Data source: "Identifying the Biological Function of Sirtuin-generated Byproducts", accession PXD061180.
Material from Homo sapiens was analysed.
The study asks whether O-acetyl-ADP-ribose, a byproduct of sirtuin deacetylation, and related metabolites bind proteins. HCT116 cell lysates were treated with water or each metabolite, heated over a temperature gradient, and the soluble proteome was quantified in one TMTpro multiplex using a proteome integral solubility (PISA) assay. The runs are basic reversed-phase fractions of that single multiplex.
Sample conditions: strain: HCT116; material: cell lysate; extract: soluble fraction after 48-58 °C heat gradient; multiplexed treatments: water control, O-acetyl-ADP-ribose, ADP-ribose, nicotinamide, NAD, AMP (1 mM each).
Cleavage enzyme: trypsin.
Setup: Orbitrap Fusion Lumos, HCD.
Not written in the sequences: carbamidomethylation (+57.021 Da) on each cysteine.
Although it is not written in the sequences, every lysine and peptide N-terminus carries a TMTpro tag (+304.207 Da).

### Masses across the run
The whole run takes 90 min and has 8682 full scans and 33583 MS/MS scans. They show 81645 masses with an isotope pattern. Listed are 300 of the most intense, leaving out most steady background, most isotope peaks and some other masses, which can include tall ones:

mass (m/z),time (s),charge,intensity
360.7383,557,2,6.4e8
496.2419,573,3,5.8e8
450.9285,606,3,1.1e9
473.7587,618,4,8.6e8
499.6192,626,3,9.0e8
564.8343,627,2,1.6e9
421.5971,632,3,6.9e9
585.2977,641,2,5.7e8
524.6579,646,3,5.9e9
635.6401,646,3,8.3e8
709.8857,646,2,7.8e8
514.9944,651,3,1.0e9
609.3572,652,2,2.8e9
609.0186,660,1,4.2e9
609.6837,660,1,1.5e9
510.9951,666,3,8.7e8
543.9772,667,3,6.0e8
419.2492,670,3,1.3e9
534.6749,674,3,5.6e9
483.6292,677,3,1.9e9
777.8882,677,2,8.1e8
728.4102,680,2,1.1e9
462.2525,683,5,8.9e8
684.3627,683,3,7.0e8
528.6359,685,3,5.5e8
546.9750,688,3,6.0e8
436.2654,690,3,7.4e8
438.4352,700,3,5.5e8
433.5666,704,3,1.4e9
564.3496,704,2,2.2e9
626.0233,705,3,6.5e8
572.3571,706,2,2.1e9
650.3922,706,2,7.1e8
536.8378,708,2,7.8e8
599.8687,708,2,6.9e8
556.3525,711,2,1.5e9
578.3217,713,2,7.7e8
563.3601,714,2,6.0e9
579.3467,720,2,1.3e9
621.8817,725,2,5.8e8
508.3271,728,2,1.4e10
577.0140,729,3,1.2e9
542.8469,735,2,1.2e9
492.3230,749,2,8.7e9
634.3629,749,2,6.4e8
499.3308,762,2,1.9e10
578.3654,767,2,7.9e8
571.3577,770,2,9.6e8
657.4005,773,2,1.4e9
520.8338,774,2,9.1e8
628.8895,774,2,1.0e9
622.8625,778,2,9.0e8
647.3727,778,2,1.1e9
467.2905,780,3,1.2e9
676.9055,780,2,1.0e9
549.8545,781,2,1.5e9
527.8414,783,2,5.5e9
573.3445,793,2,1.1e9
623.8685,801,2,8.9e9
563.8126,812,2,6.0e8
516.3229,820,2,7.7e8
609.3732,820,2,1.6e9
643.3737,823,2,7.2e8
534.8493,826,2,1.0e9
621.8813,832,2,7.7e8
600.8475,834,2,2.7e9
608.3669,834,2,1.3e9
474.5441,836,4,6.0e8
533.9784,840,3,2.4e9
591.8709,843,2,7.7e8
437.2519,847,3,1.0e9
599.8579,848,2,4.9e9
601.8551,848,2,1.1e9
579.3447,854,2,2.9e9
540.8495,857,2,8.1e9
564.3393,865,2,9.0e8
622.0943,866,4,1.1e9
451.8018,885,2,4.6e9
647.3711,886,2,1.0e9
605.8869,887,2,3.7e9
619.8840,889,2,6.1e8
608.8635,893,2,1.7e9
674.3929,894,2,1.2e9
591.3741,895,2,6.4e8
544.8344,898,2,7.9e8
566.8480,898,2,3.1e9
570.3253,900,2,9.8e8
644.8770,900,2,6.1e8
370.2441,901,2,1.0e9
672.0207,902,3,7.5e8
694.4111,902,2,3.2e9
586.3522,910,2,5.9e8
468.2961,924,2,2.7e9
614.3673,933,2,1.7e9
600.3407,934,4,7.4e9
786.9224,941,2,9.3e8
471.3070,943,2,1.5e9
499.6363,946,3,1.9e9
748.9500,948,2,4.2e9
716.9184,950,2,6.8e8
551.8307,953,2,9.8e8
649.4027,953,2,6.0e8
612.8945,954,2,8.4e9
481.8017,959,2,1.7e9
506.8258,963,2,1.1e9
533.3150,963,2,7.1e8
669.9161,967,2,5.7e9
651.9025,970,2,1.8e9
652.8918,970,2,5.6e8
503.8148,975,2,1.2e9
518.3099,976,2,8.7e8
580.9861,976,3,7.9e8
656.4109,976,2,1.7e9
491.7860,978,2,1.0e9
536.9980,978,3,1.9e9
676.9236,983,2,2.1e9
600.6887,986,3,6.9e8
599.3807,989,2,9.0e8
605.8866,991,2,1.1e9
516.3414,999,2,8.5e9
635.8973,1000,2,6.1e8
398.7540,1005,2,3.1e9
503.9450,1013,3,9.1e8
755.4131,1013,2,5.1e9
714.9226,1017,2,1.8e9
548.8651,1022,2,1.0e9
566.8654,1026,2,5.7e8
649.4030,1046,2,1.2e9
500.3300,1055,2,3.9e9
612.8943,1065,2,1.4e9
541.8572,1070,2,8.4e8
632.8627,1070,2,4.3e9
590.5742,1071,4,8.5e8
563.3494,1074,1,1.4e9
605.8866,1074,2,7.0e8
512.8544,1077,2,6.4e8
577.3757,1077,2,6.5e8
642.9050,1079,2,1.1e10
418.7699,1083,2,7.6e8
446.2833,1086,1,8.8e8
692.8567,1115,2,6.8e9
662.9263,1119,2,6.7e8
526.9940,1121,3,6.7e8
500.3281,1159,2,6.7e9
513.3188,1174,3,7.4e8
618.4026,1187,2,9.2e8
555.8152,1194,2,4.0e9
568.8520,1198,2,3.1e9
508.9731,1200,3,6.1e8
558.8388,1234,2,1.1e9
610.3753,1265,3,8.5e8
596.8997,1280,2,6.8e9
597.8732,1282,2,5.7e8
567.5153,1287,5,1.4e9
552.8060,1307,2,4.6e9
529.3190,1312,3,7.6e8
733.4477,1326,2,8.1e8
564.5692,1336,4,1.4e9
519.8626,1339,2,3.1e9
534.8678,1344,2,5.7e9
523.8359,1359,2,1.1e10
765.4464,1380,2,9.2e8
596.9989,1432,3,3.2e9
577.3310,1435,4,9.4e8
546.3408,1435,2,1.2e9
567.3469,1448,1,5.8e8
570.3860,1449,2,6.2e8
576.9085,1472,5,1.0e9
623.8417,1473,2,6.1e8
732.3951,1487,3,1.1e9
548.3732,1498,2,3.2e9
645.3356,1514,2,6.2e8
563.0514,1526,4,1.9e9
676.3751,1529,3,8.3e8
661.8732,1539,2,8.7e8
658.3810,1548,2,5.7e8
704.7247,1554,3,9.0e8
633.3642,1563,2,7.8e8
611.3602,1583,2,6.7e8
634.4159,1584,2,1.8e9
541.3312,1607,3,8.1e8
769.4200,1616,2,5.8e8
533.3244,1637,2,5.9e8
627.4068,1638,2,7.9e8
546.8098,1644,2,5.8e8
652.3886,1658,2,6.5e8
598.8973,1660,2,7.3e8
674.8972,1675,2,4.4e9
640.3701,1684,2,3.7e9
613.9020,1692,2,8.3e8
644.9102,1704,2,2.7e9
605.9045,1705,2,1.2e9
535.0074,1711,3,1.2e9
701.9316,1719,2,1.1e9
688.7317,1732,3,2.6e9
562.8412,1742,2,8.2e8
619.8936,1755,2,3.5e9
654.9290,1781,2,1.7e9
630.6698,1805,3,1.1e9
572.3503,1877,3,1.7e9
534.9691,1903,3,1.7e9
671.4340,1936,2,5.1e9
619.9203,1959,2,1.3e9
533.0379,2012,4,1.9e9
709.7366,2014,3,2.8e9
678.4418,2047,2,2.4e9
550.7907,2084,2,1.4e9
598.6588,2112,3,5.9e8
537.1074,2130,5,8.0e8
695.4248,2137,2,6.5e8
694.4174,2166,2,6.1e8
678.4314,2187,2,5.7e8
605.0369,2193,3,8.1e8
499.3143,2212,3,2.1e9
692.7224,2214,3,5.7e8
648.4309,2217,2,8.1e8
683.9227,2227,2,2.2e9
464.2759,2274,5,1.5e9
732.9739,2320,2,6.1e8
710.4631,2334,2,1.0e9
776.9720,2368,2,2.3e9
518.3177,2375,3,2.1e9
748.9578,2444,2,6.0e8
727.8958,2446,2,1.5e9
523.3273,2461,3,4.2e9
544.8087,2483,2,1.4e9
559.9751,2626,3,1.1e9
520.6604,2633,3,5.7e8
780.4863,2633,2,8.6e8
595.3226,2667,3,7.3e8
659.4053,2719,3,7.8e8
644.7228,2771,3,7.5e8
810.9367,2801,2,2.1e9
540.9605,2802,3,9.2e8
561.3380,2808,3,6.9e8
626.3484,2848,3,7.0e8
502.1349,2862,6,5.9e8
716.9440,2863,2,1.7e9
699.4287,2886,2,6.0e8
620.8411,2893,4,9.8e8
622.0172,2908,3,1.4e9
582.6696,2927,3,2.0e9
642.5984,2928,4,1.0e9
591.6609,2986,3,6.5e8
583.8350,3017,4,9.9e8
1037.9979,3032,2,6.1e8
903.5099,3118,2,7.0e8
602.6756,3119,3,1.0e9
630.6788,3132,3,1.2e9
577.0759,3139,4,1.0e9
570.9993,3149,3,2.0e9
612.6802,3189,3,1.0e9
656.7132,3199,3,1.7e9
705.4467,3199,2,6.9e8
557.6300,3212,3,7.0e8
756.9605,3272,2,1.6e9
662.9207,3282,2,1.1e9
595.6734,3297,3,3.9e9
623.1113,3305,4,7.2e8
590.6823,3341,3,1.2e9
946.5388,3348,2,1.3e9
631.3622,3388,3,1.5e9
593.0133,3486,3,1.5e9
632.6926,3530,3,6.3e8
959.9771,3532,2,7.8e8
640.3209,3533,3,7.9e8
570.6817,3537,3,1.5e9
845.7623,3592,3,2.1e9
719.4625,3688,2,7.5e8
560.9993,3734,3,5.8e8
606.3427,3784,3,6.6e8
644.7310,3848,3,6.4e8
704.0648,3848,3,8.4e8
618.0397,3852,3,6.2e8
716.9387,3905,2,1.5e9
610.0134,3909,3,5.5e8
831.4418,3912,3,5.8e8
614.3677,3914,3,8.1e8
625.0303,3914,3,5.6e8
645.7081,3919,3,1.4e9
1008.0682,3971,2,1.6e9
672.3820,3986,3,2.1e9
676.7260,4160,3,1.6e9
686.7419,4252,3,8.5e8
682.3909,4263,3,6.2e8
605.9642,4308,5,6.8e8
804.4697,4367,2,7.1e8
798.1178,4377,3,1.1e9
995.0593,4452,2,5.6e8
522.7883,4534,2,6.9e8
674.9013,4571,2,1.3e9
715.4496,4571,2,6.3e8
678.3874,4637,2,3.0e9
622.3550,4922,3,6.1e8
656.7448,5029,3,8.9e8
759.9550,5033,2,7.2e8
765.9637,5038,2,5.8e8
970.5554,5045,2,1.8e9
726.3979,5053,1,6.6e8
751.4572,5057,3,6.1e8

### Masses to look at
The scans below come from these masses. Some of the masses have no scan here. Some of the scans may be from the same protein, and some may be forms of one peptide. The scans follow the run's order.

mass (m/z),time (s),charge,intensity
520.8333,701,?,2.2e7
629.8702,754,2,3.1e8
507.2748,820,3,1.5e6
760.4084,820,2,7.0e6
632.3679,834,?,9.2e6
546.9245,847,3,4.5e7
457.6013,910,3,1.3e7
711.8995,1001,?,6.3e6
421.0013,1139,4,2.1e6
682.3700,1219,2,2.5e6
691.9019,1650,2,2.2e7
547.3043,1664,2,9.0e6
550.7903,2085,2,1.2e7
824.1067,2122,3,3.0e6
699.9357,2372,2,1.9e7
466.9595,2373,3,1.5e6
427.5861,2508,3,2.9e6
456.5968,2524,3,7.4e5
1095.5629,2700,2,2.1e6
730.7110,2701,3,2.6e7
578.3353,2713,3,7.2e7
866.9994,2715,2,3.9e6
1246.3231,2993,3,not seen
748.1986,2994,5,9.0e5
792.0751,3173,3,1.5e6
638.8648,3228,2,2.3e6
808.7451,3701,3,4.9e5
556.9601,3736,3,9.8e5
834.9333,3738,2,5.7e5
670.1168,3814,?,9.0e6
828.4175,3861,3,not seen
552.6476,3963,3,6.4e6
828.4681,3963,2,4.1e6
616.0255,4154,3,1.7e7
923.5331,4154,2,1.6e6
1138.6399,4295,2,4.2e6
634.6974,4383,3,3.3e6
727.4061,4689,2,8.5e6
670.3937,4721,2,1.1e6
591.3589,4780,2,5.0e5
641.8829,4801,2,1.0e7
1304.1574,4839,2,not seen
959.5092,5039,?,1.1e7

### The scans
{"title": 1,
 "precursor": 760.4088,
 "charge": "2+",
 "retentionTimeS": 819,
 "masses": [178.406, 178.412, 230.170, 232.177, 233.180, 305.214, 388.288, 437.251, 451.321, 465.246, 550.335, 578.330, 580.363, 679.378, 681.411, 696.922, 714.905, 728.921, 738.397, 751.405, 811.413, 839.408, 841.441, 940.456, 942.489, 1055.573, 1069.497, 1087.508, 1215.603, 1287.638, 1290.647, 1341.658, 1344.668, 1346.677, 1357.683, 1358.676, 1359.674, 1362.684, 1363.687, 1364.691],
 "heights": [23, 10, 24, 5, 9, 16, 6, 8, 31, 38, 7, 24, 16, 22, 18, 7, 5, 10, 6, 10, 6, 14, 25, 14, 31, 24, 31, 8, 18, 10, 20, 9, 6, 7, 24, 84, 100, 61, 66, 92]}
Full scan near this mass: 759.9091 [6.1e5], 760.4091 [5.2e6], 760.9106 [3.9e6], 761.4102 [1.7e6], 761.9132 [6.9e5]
Suggested sequence: CLTCTEK, 0.99
Marked peaks: 451.32 y1, 580.36 y2, 681.41 y3, 841.44 y4, 942.49 y5, 1055.57 y6, 465.25 b1, 578.33 b2, 679.38 b3, 839.41 b4, 940.46 b5, 1069.50 b6, 437.25 a1, 550.34 a2, 811.41 a4, 751.41 prec-H2O^2, 305.21 cleaved tag

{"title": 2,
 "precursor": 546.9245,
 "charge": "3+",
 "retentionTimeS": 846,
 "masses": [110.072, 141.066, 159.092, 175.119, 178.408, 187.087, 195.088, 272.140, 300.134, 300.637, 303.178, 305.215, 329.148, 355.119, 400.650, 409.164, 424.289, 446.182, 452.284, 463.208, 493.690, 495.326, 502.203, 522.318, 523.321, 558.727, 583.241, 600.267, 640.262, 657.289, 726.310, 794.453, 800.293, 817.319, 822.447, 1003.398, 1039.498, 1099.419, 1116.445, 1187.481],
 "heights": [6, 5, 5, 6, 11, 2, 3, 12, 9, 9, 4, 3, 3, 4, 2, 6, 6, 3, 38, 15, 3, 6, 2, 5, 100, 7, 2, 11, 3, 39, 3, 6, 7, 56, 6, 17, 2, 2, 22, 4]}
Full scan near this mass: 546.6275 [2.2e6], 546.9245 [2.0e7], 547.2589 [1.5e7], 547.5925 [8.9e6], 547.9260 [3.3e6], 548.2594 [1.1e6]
Suggested sequence: YAPWCGHCQR, 0.99
Marked peaks: 175.12 y1, 303.18 y2, 463.21 y3, 600.27 y4, 300.64 y4^2, 657.29 y5, 329.15 y5^2, 817.32 y6, 409.16 y6^2, 1003.40 y7, 502.20 y7^2, 822.45 b4, 1039.50 b6, 446.18 y3-NH3, 583.24 y4-NH3, 640.26 y5-NH3, 800.29 y6-NH3, 400.65 y6-NH3^2, 493.69 y7-NH3^2, 794.45 a4, 195.09 internal GH, 355.12 internal CGH, 110.07 Imm-H, 159.09 Imm-W, 305.22 cleaved tag

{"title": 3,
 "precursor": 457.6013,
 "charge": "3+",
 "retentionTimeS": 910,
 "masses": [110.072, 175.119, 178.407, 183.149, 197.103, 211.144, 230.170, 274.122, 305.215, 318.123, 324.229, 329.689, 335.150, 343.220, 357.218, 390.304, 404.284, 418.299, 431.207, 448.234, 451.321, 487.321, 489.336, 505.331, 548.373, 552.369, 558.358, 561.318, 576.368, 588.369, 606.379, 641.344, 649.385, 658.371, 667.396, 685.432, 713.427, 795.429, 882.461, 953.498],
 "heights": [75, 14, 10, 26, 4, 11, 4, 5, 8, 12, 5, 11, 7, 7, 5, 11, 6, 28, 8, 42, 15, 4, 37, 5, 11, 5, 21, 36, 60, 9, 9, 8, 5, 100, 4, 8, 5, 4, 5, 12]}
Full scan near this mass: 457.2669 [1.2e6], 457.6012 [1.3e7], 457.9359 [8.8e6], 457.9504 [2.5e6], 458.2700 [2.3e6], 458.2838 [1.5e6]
Suggested sequence: IASHPILCR, 0.99
Marked peaks: 175.12 y1, 335.15 y2, 448.23 y3, 561.32 y4, 658.37 y5, 329.69 y5^2, 795.43 y6, 882.46 y7, 953.50 y8, 418.30 b1, 489.34 b2, 576.37 b3, 713.43 b4, 357.22 b4^2, 318.12 y2-NH3, 431.21 y3-NH3, 641.34 y5-NH3, 558.36 b3-H2O, 390.30 a1, 548.37 a3, 685.43 a4, 183.15 internal PI-CO, 211.14 internal PI, 274.12 internal LC, 324.23 internal PIL, 110.07 Imm-H, 305.22 cleaved tag

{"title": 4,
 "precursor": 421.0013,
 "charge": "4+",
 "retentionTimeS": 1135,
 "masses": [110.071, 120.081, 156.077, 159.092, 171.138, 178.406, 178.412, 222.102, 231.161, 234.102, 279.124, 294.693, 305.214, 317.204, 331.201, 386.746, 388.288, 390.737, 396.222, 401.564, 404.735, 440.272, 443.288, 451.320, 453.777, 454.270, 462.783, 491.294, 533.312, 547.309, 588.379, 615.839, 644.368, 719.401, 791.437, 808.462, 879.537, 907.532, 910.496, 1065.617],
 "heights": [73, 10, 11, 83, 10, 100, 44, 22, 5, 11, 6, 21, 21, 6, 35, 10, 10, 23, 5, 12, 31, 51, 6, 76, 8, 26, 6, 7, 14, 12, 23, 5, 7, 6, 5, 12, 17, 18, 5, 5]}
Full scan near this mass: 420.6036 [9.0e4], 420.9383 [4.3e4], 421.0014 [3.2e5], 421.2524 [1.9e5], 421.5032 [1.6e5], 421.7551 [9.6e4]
Suggested sequence: RAEFVWHK, 0.99
Marked peaks: 451.32 y1, 588.38 y2, 294.69 y2^2, 231.16 b1^2, 331.20 b3^2, 808.46 b4, 404.74 b4^2, 907.53 b5, 454.27 b5^2, 547.31 b6^2, 615.84 b7^2, 644.37 b3-NH3, 791.44 b4-NH3, 396.22 b4-NH3^2, 879.54 a5, 110.07 Imm-H, 120.08 Imm-F, 159.09 Imm-W, 305.21 cleaved tag

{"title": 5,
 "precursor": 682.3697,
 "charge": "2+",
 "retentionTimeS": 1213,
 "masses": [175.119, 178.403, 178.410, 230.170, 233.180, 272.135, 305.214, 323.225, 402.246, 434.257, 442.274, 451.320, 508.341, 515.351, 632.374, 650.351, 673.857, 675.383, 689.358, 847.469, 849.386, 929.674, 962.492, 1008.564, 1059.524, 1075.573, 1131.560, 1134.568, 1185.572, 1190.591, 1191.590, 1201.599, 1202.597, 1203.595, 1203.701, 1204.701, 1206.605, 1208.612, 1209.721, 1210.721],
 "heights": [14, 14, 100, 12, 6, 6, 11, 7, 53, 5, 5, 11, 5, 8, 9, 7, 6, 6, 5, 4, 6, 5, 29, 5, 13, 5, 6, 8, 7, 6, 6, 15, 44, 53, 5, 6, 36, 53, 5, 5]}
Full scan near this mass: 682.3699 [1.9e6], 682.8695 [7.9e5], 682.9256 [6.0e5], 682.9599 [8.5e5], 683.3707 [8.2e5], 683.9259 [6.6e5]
Suggested sequence: PLCTADLNR, 0.99
Marked peaks: 175.12 y1, 402.25 y3, 689.36 y6, 849.39 y7, 515.35 b2, 675.38 b3, 847.47 b5, 962.49 b6, 1075.57 b7, 272.14 y2-NH3, 673.86 prec-NH3^2, 305.21 cleaved tag

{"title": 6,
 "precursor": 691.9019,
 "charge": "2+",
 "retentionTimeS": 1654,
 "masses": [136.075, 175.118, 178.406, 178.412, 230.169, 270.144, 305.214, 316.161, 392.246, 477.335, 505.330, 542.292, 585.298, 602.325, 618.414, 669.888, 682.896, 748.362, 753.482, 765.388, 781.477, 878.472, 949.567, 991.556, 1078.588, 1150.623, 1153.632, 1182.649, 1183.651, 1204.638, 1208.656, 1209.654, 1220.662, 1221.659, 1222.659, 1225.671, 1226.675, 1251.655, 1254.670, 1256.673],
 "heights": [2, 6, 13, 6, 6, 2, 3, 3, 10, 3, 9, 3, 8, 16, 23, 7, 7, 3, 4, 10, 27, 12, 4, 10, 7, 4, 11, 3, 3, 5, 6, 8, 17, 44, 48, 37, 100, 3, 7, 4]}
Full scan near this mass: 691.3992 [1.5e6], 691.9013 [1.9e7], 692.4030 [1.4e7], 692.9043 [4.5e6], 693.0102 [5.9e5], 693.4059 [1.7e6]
Suggested sequence: SILYPATTGR, 0.99
Marked peaks: 175.12 y1, 602.33 y6, 765.39 y7, 878.47 y8, 991.56 y9, 392.25 b1, 505.33 b2, 618.41 b3, 781.48 b4, 949.57 b6, 316.16 y3-NH3, 585.30 y6-NH3, 748.36 y7-NH3, 477.34 a2, 753.48 a4, 682.90 prec-H2O^2, 270.14 internal PAT, 136.08 Imm-Y, 305.21 cleaved tag

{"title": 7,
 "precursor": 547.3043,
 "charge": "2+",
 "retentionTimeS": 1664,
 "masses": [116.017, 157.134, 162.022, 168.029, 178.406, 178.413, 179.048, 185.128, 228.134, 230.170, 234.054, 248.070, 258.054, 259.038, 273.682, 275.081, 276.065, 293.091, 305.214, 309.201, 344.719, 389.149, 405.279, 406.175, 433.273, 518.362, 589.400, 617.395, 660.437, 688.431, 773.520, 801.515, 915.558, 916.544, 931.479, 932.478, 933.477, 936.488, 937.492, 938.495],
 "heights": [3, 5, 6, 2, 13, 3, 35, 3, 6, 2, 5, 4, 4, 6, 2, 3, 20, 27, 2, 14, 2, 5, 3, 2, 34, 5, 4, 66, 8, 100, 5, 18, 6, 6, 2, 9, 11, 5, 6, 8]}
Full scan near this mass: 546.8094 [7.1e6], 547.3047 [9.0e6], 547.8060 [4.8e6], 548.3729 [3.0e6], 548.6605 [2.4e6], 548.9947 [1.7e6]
Suggested sequence: QLAALNC, 0.99
Marked peaks: 179.05 y1, 293.09 y2, 406.18 y3, 433.27 b1, 617.40 b3, 688.43 b4, 801.52 b5, 915.56 b6, 275.08 y2-H2O, 276.07 y2-NH3, 389.15 y3-NH3, 405.28 a1, 518.36 a2, 589.40 a3, 660.44 a4, 773.52 a5, 157.13 internal LA-CO, 185.13 internal LA, 228.13 internal LN, 305.21 cleaved tag

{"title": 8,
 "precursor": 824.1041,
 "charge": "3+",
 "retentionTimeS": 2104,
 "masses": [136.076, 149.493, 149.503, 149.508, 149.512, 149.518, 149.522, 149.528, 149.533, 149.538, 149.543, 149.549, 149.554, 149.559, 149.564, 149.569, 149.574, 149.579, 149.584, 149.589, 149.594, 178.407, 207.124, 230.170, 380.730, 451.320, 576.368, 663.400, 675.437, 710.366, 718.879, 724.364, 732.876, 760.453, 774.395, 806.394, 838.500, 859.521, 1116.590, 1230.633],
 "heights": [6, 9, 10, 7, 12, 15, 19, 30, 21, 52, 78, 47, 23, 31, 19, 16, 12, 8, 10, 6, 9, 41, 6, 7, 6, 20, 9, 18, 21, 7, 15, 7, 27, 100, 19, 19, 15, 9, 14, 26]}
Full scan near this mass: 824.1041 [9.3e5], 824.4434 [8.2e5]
Suggested sequence: SIAVYYDNPHM(+15.99)VPPDK, 0.99
Marked peaks: 451.32 y1, 663.40 y3, 760.45 y4, 380.73 y4^2, 859.52 y5, 576.37 b3, 675.44 b4, 838.50 b5, 1116.59 b7, 1230.63 b8, 732.88 b10^2, 806.39 b11^2, 724.36 b10-NH3^2, 136.08 Imm-Y

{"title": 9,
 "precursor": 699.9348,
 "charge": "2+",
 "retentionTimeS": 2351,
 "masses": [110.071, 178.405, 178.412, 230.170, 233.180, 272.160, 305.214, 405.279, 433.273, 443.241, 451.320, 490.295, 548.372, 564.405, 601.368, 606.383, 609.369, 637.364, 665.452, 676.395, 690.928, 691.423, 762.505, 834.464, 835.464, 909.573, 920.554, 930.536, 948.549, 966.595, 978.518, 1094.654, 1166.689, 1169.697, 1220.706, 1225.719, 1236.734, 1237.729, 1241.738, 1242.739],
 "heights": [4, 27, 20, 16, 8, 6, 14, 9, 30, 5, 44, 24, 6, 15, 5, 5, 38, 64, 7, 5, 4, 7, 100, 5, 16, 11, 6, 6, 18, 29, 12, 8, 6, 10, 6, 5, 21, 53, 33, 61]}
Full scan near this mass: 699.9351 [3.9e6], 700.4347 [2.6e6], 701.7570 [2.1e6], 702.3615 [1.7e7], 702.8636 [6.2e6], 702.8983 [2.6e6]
Suggested sequence: QGFPTIK, 0.99
Marked peaks: 451.32 y1, 564.41 y2, 665.45 y3, 762.51 y4, 909.57 y5, 966.60 y6, 433.27 b1, 490.30 b2, 637.36 b3, 835.46 b5, 948.55 b6, 930.54 b6-H2O, 405.28 a1, 609.37 a3, 920.55 a6, 690.93 prec-H2O^2, 691.42 prec-NH3^2, 305.21 cleaved tag

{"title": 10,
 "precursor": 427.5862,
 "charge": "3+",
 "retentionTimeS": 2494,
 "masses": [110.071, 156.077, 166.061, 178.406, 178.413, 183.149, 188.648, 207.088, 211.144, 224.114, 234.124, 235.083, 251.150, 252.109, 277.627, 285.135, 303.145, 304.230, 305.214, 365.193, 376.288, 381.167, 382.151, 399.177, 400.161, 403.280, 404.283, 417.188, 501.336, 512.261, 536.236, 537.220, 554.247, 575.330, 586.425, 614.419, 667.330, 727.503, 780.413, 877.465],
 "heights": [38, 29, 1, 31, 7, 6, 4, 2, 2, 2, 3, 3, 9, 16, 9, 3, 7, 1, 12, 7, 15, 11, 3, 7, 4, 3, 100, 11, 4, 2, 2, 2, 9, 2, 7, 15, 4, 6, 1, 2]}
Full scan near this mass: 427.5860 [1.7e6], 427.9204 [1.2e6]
Suggested sequence: VPLLHNFH, 0.99
Marked peaks: 156.08 y1, 303.15 y2, 417.19 y3, 554.25 y4, 277.63 y4^2, 667.33 y5, 780.41 y6, 877.47 y7, 404.28 b1, 501.34 b2, 614.42 b3, 727.50 b4, 285.14 y2-H2O, 399.18 y3-H2O, 400.16 y3-NH3, 536.24 y4-H2O, 537.22 y4-NH3, 376.29 a1, 586.43 a3, 183.15 internal PL-CO, 211.14 internal PL, 224.11 internal HN-CO, 251.15 internal LH, 252.11 internal HN, 365.19 internal LHN, 512.26 internal LHNF, 575.33 internal PLLHN, 110.07 Imm-H, 305.21 cleaved tag

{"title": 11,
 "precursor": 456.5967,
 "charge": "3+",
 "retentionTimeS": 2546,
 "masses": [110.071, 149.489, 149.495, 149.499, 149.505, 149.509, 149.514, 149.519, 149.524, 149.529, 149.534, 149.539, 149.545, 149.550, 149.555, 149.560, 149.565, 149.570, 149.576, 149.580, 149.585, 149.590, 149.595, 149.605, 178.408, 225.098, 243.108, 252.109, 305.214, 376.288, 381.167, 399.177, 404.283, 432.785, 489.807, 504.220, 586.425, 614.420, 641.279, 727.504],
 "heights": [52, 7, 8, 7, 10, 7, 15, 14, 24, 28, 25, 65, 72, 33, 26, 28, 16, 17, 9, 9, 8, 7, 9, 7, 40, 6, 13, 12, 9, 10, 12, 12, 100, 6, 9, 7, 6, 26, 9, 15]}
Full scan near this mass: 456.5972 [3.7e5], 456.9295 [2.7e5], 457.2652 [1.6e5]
Compared with scan 10, the neutral mass is about 87.03 Da heavier. Shared peaks include that scan's b1, b3 and b4. Shifted by that mass: scan 10's y1 to 243.11 (y2 here), y3 to 504.22 (y4 here), y4 to 641.28 (y5 here).
Suggested sequence: VPLLHNFHS, 0.99
Marked peaks: 243.11 y2, 504.22 y4, 641.28 y5, 404.28 b1, 614.42 b3, 727.50 b4, 432.79 b5^2, 489.81 b6^2, 225.10 y2-H2O, 376.29 a1, 586.43 a3, 399.18 internal HNF, 110.07 Imm-H, 305.21 cleaved tag

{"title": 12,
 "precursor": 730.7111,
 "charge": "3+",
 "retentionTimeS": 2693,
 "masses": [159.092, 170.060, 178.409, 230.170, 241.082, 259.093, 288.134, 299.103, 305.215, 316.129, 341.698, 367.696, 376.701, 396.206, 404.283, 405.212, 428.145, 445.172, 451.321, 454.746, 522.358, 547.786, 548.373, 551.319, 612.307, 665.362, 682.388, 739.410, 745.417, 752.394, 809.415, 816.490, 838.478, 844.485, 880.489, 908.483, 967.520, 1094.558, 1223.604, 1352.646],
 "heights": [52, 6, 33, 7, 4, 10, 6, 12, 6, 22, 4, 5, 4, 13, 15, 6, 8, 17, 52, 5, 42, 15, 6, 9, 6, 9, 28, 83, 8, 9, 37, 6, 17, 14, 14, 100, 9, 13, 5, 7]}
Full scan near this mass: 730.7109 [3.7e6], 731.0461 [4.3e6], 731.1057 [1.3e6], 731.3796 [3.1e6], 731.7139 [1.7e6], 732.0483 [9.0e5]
Suggested sequence: VM(+15.99)NSGVWEEVGCAK, 0.99
Marked peaks: 451.32 y1, 522.36 y2, 682.39 y3, 341.70 y3^2, 739.41 y4, 838.48 y5, 967.52 y6, 404.28 b1, 551.32 b2, 665.36 b3, 752.39 b4, 809.42 b5, 908.48 b6, 1094.56 b7, 1223.60 b8, 1352.65 b9, 745.42 b5-CH4SO, 844.49 b6-CH4SO, 880.49 a6, 241.08 internal EE-H2O, 259.09 internal EE, 288.13 internal WE-CO, 316.13 internal WE, 445.17 internal WEE, 159.09 Imm-W, 305.22 cleaved tag

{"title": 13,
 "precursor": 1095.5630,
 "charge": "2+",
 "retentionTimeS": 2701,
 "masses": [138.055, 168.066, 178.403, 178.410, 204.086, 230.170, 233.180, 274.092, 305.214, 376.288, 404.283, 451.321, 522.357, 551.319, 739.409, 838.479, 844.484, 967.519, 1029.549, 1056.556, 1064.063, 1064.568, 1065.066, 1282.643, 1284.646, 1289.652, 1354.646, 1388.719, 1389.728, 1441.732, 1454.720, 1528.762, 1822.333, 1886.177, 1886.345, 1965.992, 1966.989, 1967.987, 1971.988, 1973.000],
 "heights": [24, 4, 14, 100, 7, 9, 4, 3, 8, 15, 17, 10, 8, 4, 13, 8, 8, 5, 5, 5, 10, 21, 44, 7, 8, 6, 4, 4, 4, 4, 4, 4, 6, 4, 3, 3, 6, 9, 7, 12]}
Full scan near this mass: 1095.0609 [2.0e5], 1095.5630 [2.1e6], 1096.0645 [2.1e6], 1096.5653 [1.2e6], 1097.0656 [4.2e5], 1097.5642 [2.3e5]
The same neutral mass as scan 12, at another charge and at about the same time. Shared peaks include that scan's b1, b2, y1, y2, y4, y5 and y6.
Suggested sequence: VM(+15.99)NSGVWEEVGCAK, 0.99
Marked peaks: 451.32 y1, 522.36 y2, 739.41 y4, 838.48 y5, 967.52 y6, 1282.64 y8, 404.28 b1, 551.32 b2, 844.48 b6-CH4SO, 376.29 a1, 305.21 cleaved tag

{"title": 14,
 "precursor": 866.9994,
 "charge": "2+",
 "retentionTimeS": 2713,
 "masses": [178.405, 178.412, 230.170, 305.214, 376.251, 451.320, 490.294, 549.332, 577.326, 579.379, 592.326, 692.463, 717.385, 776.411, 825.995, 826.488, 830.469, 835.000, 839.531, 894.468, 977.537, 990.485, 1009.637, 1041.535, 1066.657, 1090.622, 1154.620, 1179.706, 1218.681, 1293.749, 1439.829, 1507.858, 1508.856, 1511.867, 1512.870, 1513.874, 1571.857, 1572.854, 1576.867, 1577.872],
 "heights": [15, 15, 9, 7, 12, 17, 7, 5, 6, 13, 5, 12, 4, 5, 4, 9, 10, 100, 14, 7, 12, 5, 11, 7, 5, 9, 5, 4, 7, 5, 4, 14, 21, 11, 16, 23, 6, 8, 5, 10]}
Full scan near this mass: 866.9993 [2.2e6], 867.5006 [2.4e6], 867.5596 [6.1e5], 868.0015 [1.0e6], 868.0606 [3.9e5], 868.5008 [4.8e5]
Suggested sequence: ANSM(+15.99)GLFLQK, 0.99
Marked peaks: 451.32 y1, 579.38 y2, 692.46 y3, 839.53 y4, 1009.64 y6, 376.25 b1, 490.29 b2, 577.33 b3, 894.47 b6, 1041.54 b7, 1154.62 b8, 1179.71 y8-CH4SO, 1293.75 y9-CH4SO, 717.39 b5-CH4SO, 830.47 b6-CH4SO, 977.54 b7-CH4SO, 1090.62 b8-CH4SO, 1218.68 b9-CH4SO, 549.33 a3, 835.00 prec-CH4SO^2, 305.21 cleaved tag

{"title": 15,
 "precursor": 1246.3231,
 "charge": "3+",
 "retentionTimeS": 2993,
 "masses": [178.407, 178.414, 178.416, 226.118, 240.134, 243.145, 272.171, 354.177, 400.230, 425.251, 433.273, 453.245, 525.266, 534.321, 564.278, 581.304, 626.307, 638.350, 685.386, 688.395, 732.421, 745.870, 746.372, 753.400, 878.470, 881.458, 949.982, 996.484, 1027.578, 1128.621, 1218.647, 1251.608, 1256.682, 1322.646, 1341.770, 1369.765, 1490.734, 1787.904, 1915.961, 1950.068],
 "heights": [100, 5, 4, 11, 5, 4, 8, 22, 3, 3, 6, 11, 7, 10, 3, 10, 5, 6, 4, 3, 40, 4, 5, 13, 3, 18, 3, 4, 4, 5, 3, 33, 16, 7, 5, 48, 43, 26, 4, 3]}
Suggested sequence: QTPTPPTTQLPQQVQPSLPAAPSADQPQQQPR, 0.99
Marked peaks: 272.17 y2, 400.23 y3, 753.40 y6, 881.46 y7, 996.48 y8, 1251.61 y11, 626.31 y11^2, 1322.65 y12, 1490.73 y14, 745.87 y14^2, 1787.90 y17, 1915.96 y18, 433.27 b1, 534.32 b2, 732.42 b4, 1027.58 b7, 1128.62 b8, 1256.68 b9, 1369.77 b10, 1950.07 b15, 1341.77 a10, 226.12 internal PQ, 240.13 internal PAA, 354.18 internal PQQ, 453.25 internal PQQV, 525.27 internal PPTTQ, 581.30 internal PQQVQ, 638.35 internal PPTTQL, 746.37 y14^2 13C

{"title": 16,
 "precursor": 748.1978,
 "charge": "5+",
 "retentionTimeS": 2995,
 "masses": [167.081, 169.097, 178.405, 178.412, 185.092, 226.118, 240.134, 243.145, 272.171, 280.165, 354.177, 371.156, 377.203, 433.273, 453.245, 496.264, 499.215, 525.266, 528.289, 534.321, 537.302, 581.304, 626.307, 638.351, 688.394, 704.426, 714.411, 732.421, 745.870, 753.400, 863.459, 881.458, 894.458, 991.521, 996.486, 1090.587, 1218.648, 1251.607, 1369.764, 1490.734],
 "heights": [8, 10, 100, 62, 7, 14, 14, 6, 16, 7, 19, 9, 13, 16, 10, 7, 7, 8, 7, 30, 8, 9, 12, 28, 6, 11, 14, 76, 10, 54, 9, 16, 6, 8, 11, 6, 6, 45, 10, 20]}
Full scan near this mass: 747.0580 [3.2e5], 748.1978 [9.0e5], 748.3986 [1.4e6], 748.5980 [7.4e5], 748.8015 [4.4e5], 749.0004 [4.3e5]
The same neutral mass as scan 15, at another charge and at about the same time. Shared peaks include that scan's y2, y6, y7, y8, y11, y11^2, y14 and y14^2.
Suggested sequence: QTPTPPTTQLPQQVQPSLPAAPSADQPQQQPR, 0.90
Marked peaks: 272.17 y2, 528.29 y4, 753.40 y6, 377.20 y6^2, 881.46 y7, 996.49 y8, 1251.61 y11, 626.31 y11^2, 1490.73 y14, 745.87 y14^2, 894.46 y17^2, 433.27 b1, 534.32 b2, 732.42 b4, 1369.76 b10, 714.41 b4-H2O, 704.43 a4, 167.08 internal PS-H2O, 169.10 internal PA, 185.09 internal PS, 226.12 internal PQ, 240.13 internal PAA, 354.18 internal PQQ, 371.16 internal PSAD, 453.25 internal PQQV, 499.22 internal PSADQ, 525.27 internal PPTTQ, 537.30 internal PSLPAA, 581.30 internal PQQVQ, 638.35 internal PPTTQL

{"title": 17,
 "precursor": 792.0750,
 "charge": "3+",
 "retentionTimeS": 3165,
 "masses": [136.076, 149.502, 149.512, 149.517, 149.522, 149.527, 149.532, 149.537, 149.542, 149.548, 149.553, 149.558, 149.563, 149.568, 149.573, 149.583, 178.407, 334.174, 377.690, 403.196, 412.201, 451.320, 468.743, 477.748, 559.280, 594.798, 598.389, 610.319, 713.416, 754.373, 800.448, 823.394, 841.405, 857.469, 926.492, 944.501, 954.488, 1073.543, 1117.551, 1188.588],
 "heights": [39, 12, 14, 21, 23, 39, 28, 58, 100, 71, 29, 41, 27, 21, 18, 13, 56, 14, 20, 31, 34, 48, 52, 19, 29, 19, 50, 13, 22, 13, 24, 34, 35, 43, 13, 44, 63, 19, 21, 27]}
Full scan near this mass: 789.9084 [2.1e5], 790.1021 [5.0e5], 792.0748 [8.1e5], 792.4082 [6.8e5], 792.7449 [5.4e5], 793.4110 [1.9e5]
Suggested sequence: SAM(+15.99)GSSLYALESGSDFK, 0.99
Marked peaks: 451.32 y1, 598.39 y2, 713.42 y3, 800.45 y4, 857.47 y5, 944.50 y6, 1073.54 y7, 610.32 b3, 754.37 b5, 841.41 b6, 954.49 b7, 1117.55 b8, 1188.59 b9, 926.49 y6-H2O, 823.39 b6-H2O, 136.08 Imm-Y

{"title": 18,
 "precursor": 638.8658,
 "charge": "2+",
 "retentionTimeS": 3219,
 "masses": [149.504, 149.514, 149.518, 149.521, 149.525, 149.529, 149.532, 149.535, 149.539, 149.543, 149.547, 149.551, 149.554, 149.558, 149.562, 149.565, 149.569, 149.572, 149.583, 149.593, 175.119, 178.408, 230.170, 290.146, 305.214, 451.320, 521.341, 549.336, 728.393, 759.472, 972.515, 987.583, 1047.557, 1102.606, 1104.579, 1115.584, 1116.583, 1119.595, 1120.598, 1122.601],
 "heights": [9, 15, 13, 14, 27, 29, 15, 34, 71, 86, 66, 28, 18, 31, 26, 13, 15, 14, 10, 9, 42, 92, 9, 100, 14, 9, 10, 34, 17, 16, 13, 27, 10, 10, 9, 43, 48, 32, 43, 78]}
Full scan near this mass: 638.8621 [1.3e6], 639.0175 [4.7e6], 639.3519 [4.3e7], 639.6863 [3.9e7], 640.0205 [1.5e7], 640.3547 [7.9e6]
Suggested sequence: PFPIIDDR, 0.98
Marked peaks: 175.12 y1, 290.15 y2, 728.39 y6, 549.34 b2, 759.47 b4, 987.58 b6, 1102.61 b7, 521.34 a2, 305.21 cleaved tag

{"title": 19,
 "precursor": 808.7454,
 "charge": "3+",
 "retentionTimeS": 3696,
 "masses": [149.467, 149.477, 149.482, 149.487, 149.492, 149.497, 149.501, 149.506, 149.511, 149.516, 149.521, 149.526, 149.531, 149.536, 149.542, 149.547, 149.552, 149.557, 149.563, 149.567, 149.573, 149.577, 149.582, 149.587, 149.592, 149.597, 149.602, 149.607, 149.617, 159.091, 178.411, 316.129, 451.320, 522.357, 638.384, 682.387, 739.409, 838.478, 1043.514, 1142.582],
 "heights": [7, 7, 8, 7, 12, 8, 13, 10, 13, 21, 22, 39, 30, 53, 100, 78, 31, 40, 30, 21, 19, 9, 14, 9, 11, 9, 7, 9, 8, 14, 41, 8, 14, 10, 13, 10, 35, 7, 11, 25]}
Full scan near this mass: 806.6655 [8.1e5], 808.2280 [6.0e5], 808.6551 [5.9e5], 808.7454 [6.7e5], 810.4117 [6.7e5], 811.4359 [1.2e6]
Compared with scan 12, the neutral mass is about 234.10 Da heavier. The peaks in common include scan 12's y1, y2, y3, y4 and y5. Shifted by that mass: that scan's b1 to 638.38 (b3 here), b5 to 1043.51 (b7 here), b6 to 1142.58 (b8 here).
Suggested sequence: SFVM(+15.99)NSGVWEEVGCAK, 0.99
Marked peaks: 451.32 y1, 522.36 y2, 682.39 y3, 739.41 y4, 838.48 y5, 638.38 b3, 1043.51 b7, 1142.58 b8, 159.09 Imm-W

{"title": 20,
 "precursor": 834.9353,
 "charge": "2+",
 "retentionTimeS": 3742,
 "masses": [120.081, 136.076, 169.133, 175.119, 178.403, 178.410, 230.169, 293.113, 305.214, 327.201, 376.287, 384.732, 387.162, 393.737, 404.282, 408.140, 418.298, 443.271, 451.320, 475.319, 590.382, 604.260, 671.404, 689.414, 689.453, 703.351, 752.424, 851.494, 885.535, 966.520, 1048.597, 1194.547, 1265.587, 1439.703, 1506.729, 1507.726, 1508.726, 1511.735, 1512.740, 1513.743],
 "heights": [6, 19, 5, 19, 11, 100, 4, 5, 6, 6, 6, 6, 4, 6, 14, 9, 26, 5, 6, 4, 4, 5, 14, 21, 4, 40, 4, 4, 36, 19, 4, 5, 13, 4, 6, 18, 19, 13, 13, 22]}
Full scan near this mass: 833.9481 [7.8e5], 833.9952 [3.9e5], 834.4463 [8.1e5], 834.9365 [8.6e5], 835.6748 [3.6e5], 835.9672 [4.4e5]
Suggested sequence: VANYVDWINDR, 0.99
Marked peaks: 175.12 y1, 703.35 y5, 1194.55 y9, 1265.59 y10, 404.28 b1, 475.32 b2, 752.42 b4, 851.49 b5, 966.52 b6, 387.16 y3-NH3, 376.29 a1, 136.08 Imm-Y, 305.21 cleaved tag

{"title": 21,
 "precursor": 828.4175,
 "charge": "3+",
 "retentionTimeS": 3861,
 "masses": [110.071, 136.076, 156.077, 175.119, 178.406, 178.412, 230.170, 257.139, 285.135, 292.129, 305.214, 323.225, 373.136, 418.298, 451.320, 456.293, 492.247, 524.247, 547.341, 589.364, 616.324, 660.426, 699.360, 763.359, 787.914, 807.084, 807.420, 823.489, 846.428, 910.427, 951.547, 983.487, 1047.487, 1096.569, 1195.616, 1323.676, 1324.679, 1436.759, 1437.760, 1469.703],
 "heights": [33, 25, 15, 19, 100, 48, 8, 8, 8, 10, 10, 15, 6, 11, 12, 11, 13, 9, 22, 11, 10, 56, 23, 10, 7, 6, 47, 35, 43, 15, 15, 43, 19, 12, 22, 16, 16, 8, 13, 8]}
Suggested sequence: LEIYQEDQIHFM(+15.99)CPLAR, 0.99
Marked peaks: 175.12 y1, 456.29 y4, 616.32 y5, 763.36 y6, 910.43 y7, 1047.49 y8, 524.25 y8^2, 418.30 b1, 547.34 b2, 660.43 b3, 823.49 b4, 951.55 b5, 1195.62 b7, 1323.68 b8, 1436.76 b9, 699.36 y6-CH4SO, 846.43 y7-CH4SO, 983.49 y8-CH4SO, 492.25 y8-CH4SO^2, 1096.57 y9-CH4SO, 807.08 prec-CH4SO^3, 257.14 internal HF-CO, 285.14 internal HF, 292.13 internal YQ, 373.14 internal QED, 110.07 Imm-H, 136.08 Imm-Y, 305.21 cleaved tag, 1324.68 b8 13C, 1437.76 b9 13C

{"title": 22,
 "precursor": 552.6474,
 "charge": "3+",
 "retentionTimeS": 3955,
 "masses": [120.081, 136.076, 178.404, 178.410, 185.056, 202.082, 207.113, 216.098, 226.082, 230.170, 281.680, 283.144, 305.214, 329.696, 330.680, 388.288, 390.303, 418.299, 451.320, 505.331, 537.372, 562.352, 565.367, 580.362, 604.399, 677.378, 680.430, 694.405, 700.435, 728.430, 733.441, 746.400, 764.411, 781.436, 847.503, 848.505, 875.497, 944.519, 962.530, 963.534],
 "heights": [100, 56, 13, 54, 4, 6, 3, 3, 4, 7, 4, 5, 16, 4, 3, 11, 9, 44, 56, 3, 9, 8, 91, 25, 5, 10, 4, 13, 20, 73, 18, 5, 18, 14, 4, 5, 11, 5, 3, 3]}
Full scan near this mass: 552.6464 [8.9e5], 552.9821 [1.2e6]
Suggested sequence: LFYFSNEK, 0.99
Marked peaks: 451.32 y1, 580.36 y2, 694.41 y3, 781.44 y4, 418.30 b1, 565.37 b2, 728.43 b3, 875.50 b4, 962.53 b5, 562.35 y2-H2O, 281.68 y2-H2O^2, 677.38 y3-NH3, 764.41 y4-NH3, 944.52 b5-H2O, 390.30 a1, 537.37 a2, 700.44 a3, 847.50 a4, 202.08 internal SN, 120.08 Imm-F, 136.08 Imm-Y, 305.21 cleaved tag, 963.53 b5 13C

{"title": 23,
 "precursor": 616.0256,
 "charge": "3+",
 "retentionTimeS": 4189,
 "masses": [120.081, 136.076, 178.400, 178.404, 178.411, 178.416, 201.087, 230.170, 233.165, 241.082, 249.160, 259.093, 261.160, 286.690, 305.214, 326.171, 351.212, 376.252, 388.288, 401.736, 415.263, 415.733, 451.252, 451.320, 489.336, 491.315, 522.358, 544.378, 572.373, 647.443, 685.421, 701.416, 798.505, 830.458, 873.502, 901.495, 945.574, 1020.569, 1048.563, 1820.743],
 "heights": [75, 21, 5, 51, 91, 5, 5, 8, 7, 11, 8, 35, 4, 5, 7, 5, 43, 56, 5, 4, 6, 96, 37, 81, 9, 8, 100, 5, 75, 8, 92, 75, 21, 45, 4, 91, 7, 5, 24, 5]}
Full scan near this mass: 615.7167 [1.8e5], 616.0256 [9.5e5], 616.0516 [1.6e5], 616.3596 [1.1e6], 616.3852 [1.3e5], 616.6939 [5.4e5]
Suggested sequence: APVEEAFLYAK, 0.99
Marked peaks: 451.32 y1, 522.36 y2, 685.42 y3, 798.51 y4, 945.57 y5, 376.25 b1, 572.37 b3, 701.42 b4, 830.46 b5, 901.50 b6, 1048.56 b7, 544.38 a3, 873.50 a6, 1020.57 a7, 201.09 internal EA, 233.17 internal FL-CO, 241.08 internal EE-H2O, 259.09 internal EE, 261.16 internal FL, 326.17 internal PVE, 120.08 Imm-F, 136.08 Imm-Y, 305.21 cleaved tag

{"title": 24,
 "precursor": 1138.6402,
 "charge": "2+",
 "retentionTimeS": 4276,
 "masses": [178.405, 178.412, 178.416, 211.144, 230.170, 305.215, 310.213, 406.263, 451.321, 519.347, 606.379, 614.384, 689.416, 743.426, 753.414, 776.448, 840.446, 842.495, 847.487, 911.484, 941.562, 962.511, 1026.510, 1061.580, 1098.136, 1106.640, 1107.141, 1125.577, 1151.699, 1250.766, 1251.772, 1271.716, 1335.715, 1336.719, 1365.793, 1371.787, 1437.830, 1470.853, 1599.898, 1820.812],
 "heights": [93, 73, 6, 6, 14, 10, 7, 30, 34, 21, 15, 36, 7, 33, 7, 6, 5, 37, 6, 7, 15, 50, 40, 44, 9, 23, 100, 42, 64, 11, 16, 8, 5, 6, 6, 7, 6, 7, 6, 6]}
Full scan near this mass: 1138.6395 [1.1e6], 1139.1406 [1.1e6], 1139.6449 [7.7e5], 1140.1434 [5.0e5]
Suggested sequence: no confident match

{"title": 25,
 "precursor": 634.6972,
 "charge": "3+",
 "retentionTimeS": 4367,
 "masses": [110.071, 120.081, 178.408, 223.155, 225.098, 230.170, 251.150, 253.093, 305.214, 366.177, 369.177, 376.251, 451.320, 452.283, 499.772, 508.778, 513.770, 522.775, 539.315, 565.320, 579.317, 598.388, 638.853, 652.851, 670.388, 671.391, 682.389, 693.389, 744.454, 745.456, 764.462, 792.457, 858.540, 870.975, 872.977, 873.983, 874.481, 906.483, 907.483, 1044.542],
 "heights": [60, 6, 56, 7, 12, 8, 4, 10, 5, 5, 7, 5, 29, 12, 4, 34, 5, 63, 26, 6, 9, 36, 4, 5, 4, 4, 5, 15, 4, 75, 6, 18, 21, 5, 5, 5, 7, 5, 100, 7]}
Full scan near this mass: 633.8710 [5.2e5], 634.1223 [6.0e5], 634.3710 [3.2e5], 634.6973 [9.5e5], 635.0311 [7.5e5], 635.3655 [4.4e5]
Suggested sequence: FSPGVDHIFFK, 0.99
Marked peaks: 451.32 y1, 598.39 y2, 745.46 y3, 858.54 y4, 682.39 y9^2, 452.28 b1, 539.32 b2, 693.39 b4, 792.46 b5, 907.48 b6, 1044.54 b7, 522.78 b7^2, 579.32 b8^2, 652.85 b9^2, 513.77 b7-H2O^2, 764.46 a5, 223.16 internal HI-CO, 225.10 internal DH-CO, 251.15 internal HI, 253.09 internal DH, 366.18 internal DHI, 369.18 internal PGVD, 110.07 Imm-H, 120.08 Imm-F, 305.21 cleaved tag

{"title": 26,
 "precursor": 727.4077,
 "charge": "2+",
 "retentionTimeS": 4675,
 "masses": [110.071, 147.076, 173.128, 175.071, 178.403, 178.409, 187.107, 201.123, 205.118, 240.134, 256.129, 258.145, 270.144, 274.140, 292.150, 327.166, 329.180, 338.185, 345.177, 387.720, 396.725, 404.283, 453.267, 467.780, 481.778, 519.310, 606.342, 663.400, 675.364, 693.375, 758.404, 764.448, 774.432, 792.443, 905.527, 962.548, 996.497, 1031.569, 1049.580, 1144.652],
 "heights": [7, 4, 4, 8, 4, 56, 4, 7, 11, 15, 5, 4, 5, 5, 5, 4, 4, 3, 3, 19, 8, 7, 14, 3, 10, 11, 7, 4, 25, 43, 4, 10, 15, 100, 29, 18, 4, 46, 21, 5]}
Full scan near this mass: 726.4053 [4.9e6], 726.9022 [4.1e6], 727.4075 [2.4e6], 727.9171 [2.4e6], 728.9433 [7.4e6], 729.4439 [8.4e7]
Suggested sequence: VDSSVLGSLSSV, 0.99
Marked peaks: 205.12 y2, 292.15 y3, 404.28 b1, 519.31 b2, 606.34 b3, 693.38 b4, 792.44 b5, 905.53 b6, 962.55 b7, 1049.58 b8, 187.11 y2-H2O, 274.14 y3-H2O, 675.36 b4-H2O, 774.43 b5-H2O, 1031.57 b8-H2O, 1144.65 b9-H2O, 764.45 a5, 147.08 internal SS-CO, 173.13 internal SL-CO, 175.07 internal SS, 201.12 internal SL, 240.13 internal LGS-H2O, 258.15 internal LGS, 345.18 internal GSLS

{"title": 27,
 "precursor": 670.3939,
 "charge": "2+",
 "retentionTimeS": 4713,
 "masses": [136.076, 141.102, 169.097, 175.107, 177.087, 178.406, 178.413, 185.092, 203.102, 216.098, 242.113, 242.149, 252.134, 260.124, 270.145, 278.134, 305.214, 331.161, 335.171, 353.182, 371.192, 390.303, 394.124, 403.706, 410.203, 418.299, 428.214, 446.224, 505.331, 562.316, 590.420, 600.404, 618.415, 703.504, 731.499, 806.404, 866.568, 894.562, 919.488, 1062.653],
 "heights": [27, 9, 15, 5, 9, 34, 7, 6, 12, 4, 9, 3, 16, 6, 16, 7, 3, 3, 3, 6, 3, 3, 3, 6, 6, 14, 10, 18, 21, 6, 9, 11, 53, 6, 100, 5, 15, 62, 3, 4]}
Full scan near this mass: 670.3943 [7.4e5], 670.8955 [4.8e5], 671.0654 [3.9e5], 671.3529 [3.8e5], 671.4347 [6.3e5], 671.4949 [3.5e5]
Suggested sequence: LSILYPATTG, 0.99
Marked peaks: 177.09 y2, 278.13 y3, 446.22 y5, 418.30 b1, 505.33 b2, 618.42 b3, 731.50 b4, 894.56 b5, 1062.65 b7, 260.12 y3-H2O, 331.16 y4-H2O, 428.21 y5-H2O, 600.40 b3-H2O, 390.30 a1, 590.42 a3, 703.50 a4, 866.57 a5, 141.10 internal PA-CO, 169.10 internal PA, 175.11 internal TT-CO, 185.09 internal TT-H2O, 203.10 internal TT, 252.13 internal PAT-H2O, 270.15 internal PAT, 371.19 internal PATT, 136.08 Imm-Y, 305.21 cleaved tag

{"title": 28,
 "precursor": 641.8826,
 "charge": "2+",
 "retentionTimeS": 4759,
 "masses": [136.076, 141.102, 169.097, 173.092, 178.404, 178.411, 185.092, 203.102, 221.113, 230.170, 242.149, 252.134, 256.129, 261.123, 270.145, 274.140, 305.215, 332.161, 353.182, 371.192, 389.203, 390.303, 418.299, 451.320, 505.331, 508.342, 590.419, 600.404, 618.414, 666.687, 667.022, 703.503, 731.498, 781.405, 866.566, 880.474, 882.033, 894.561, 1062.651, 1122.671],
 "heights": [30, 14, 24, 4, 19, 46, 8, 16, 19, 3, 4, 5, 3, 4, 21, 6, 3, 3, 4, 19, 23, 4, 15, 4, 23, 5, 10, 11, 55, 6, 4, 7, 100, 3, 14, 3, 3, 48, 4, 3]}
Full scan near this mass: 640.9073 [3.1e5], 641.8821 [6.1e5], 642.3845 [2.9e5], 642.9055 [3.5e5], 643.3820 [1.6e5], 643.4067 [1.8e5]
Against scan 27, the neutral mass is about 57.02 Da lighter. Recurring here: scan 27's b1, b2, b3, b4, b5 and b7. Moved by the same mass: scan 27's y3 to 221.11 (y2 here), y5 to 389.20 (y4 here).
Suggested sequence: LSILYPATT, 0.99
Marked peaks: 221.11 y2, 389.20 y4, 418.30 b1, 505.33 b2, 618.41 b3, 731.50 b4, 894.56 b5, 1062.65 b7, 203.10 y2-H2O, 274.14 y3-H2O, 371.19 y4-H2O, 600.40 b3-H2O, 390.30 a1, 590.42 a3, 703.50 a4, 866.57 a5, 141.10 internal PA-CO, 169.10 internal PA, 173.09 internal AT, 252.13 internal PAT-H2O, 261.12 internal YP, 270.15 internal PAT, 332.16 internal YPA, 136.08 Imm-Y, 305.22 cleaved tag

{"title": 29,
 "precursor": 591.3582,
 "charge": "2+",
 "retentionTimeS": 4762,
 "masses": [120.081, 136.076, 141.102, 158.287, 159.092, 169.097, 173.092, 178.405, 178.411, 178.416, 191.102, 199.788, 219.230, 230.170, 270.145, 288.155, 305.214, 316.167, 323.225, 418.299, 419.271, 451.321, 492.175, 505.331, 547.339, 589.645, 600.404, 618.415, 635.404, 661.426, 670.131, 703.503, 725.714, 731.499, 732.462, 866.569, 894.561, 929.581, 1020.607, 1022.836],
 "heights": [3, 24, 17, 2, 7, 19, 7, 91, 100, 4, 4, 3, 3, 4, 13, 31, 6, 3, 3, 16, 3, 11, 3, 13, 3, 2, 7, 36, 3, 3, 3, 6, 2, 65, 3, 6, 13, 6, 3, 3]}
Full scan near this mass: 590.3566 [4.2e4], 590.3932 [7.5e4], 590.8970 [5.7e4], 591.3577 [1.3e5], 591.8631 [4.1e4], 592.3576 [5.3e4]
Compared with scan 28, this peptide measures about 101.05 Da lighter. Shared peaks include that scan's b1, b2, b3, b4 and b5. Shifted by that mass: scan 28's y4 to 288.16 (y3 here).
Suggested sequence: LSILYPAT, 0.99
Marked peaks: 191.10 y2, 288.16 y3, 418.30 b1, 505.33 b2, 618.42 b3, 731.50 b4, 894.56 b5, 173.09 y2-H2O, 270.15 y3-H2O, 600.40 b3-H2O, 703.50 a4, 866.57 a5, 141.10 internal PA-CO, 169.10 internal PA, 136.08 Imm-Y, 305.21 cleaved tag

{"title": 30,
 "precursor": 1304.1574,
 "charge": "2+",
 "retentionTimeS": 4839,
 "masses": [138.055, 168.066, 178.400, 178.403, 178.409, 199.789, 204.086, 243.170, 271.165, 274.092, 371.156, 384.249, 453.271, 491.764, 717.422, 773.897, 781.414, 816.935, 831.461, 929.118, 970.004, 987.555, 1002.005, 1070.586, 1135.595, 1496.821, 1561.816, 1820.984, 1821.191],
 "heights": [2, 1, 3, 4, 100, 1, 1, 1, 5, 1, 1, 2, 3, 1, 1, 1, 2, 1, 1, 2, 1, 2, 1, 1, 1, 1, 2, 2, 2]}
Suggested sequence: none found

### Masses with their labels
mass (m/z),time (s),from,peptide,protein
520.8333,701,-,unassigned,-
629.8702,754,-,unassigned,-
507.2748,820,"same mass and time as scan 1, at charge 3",CLTCTEK,FRAS1 (or a close relative)
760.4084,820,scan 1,CLTCTEK,FRAS1 (or a close relative)
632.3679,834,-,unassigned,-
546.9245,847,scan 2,YAPWCGHCQR,PDIA6
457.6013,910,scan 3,IASHPILCR,SNX4
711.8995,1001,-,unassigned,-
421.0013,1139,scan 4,RAEFVWHK,SNX4
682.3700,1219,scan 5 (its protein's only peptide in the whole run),PLCTADLNR,GNPNAT1 (rests on one peptide)
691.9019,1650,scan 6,SILYPATTGR,PRDX6
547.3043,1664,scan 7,QLAALNC,NUP50
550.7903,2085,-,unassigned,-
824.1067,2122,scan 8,SIAVYYDNPHM(+15.99)VPPDK,TEX264
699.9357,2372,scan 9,QGFPTIK,PDIA6
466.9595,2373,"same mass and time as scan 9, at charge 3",QGFPTIK,PDIA6
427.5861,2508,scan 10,VPLLHNFH,FDFT1
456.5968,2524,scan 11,VPLLHNFHS,FDFT1
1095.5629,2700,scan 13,VM(+15.99)NSGVWEEVGCAK,PSMG1
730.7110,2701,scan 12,VM(+15.99)NSGVWEEVGCAK,PSMG1
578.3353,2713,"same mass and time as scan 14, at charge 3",ANSM(+15.99)GLFLQK,FDFT1
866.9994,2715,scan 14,ANSM(+15.99)GLFLQK,FDFT1
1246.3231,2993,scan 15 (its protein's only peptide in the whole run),QTPTPPTTQLPQQVQPSLPAAPSADQPQQQPR,EP300 (rests on one peptide)
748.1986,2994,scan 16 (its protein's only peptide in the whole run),QTPTPPTTQLPQQVQPSLPAAPSADQPQQQPR,EP300 (rests on one peptide)
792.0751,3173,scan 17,SAM(+15.99)GSSLYALESGSDFK,FRAS1
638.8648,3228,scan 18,PFPIIDDR,PRDX6
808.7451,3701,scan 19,SFVM(+15.99)NSGVWEEVGCAK,PSMG1
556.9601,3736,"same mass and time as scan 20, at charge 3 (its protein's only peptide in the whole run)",VANYVDWINDR,HGFAC (rests on one peptide)
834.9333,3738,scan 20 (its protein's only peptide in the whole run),VANYVDWINDR,HGFAC (rests on one peptide)
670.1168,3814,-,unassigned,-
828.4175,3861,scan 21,LEIYQEDQIHFM(+15.99)CPLAR,TEX264
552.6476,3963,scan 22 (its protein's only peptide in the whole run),LFYFSNEK,TRAM1 (rests on one peptide)
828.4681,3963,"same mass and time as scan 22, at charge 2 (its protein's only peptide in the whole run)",LFYFSNEK,TRAM1 (rests on one peptide)
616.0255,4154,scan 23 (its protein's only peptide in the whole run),APVEEAFLYAK,XPNPEP3 (rests on one peptide)
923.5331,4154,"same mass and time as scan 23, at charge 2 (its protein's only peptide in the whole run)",APVEEAFLYAK,XPNPEP3 (rests on one peptide)
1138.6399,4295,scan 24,unassigned,-
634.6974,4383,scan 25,FSPGVDHIFFK,FRAS1 (or a close relative)
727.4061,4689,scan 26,VDSSVLGSLSSV,NUP50
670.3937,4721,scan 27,LSILYPATTG,PRDX6
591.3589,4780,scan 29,LSILYPAT,PRDX6
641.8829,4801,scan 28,LSILYPATT,PRDX6
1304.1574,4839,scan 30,unassigned,-
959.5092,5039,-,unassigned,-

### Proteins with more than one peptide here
- Scans 1, 17 and 25: 3 peptides of Isoform 2 of Extracellular matrix organizing protein FRAS1 (FRAS1, Q86XX4-2). These scans cover residues 575-581, 2716-2732 and 3103-3113 of its 4012 residues. 2 of the peptides could also come from a close relative.
- Scans 2 and 9: 2 peptides of Protein disulfide-isomerase A6 (PDIA6, Q15084). These scans cover residues 51-60 and 96-102 of its 440 residues.
- Scans 3 and 4: 2 peptides of Sorting nexin-4 (SNX4, O95219). These scans cover residues 133-140 and 165-173 of its 450 residues.
- Scans 6, 18, 27, 28 and 29: 5 peptides of Peroxiredoxin-6 (PRDX6, P30041). These scans cover residues 99-106 and 145-155 of its 224 residues.
- Scans 7 and 26: 2 peptides of Nuclear pore complex protein Nup50 (NUP50, Q9UKX7). These scans cover residues 159-165 and 277-288 of its 468 residues.
- Scans 8 and 21: 2 peptides of Testis-expressed protein 264 (TEX264, Q9Y6I9). These scans cover residues 76-91 and 170-186 of its 313 residues.
- Scans 10, 11 and 14: 3 peptides of Squalene synthase (FDFT1, P37268). These scans cover residues 94-102 and 204-213 of its 417 residues.
- Scans 12, 13 and 19: 2 peptides of Proteasome assembly chaperone 1 (PSMG1, O95456). These scans cover residues 85-100 of its 288 residues.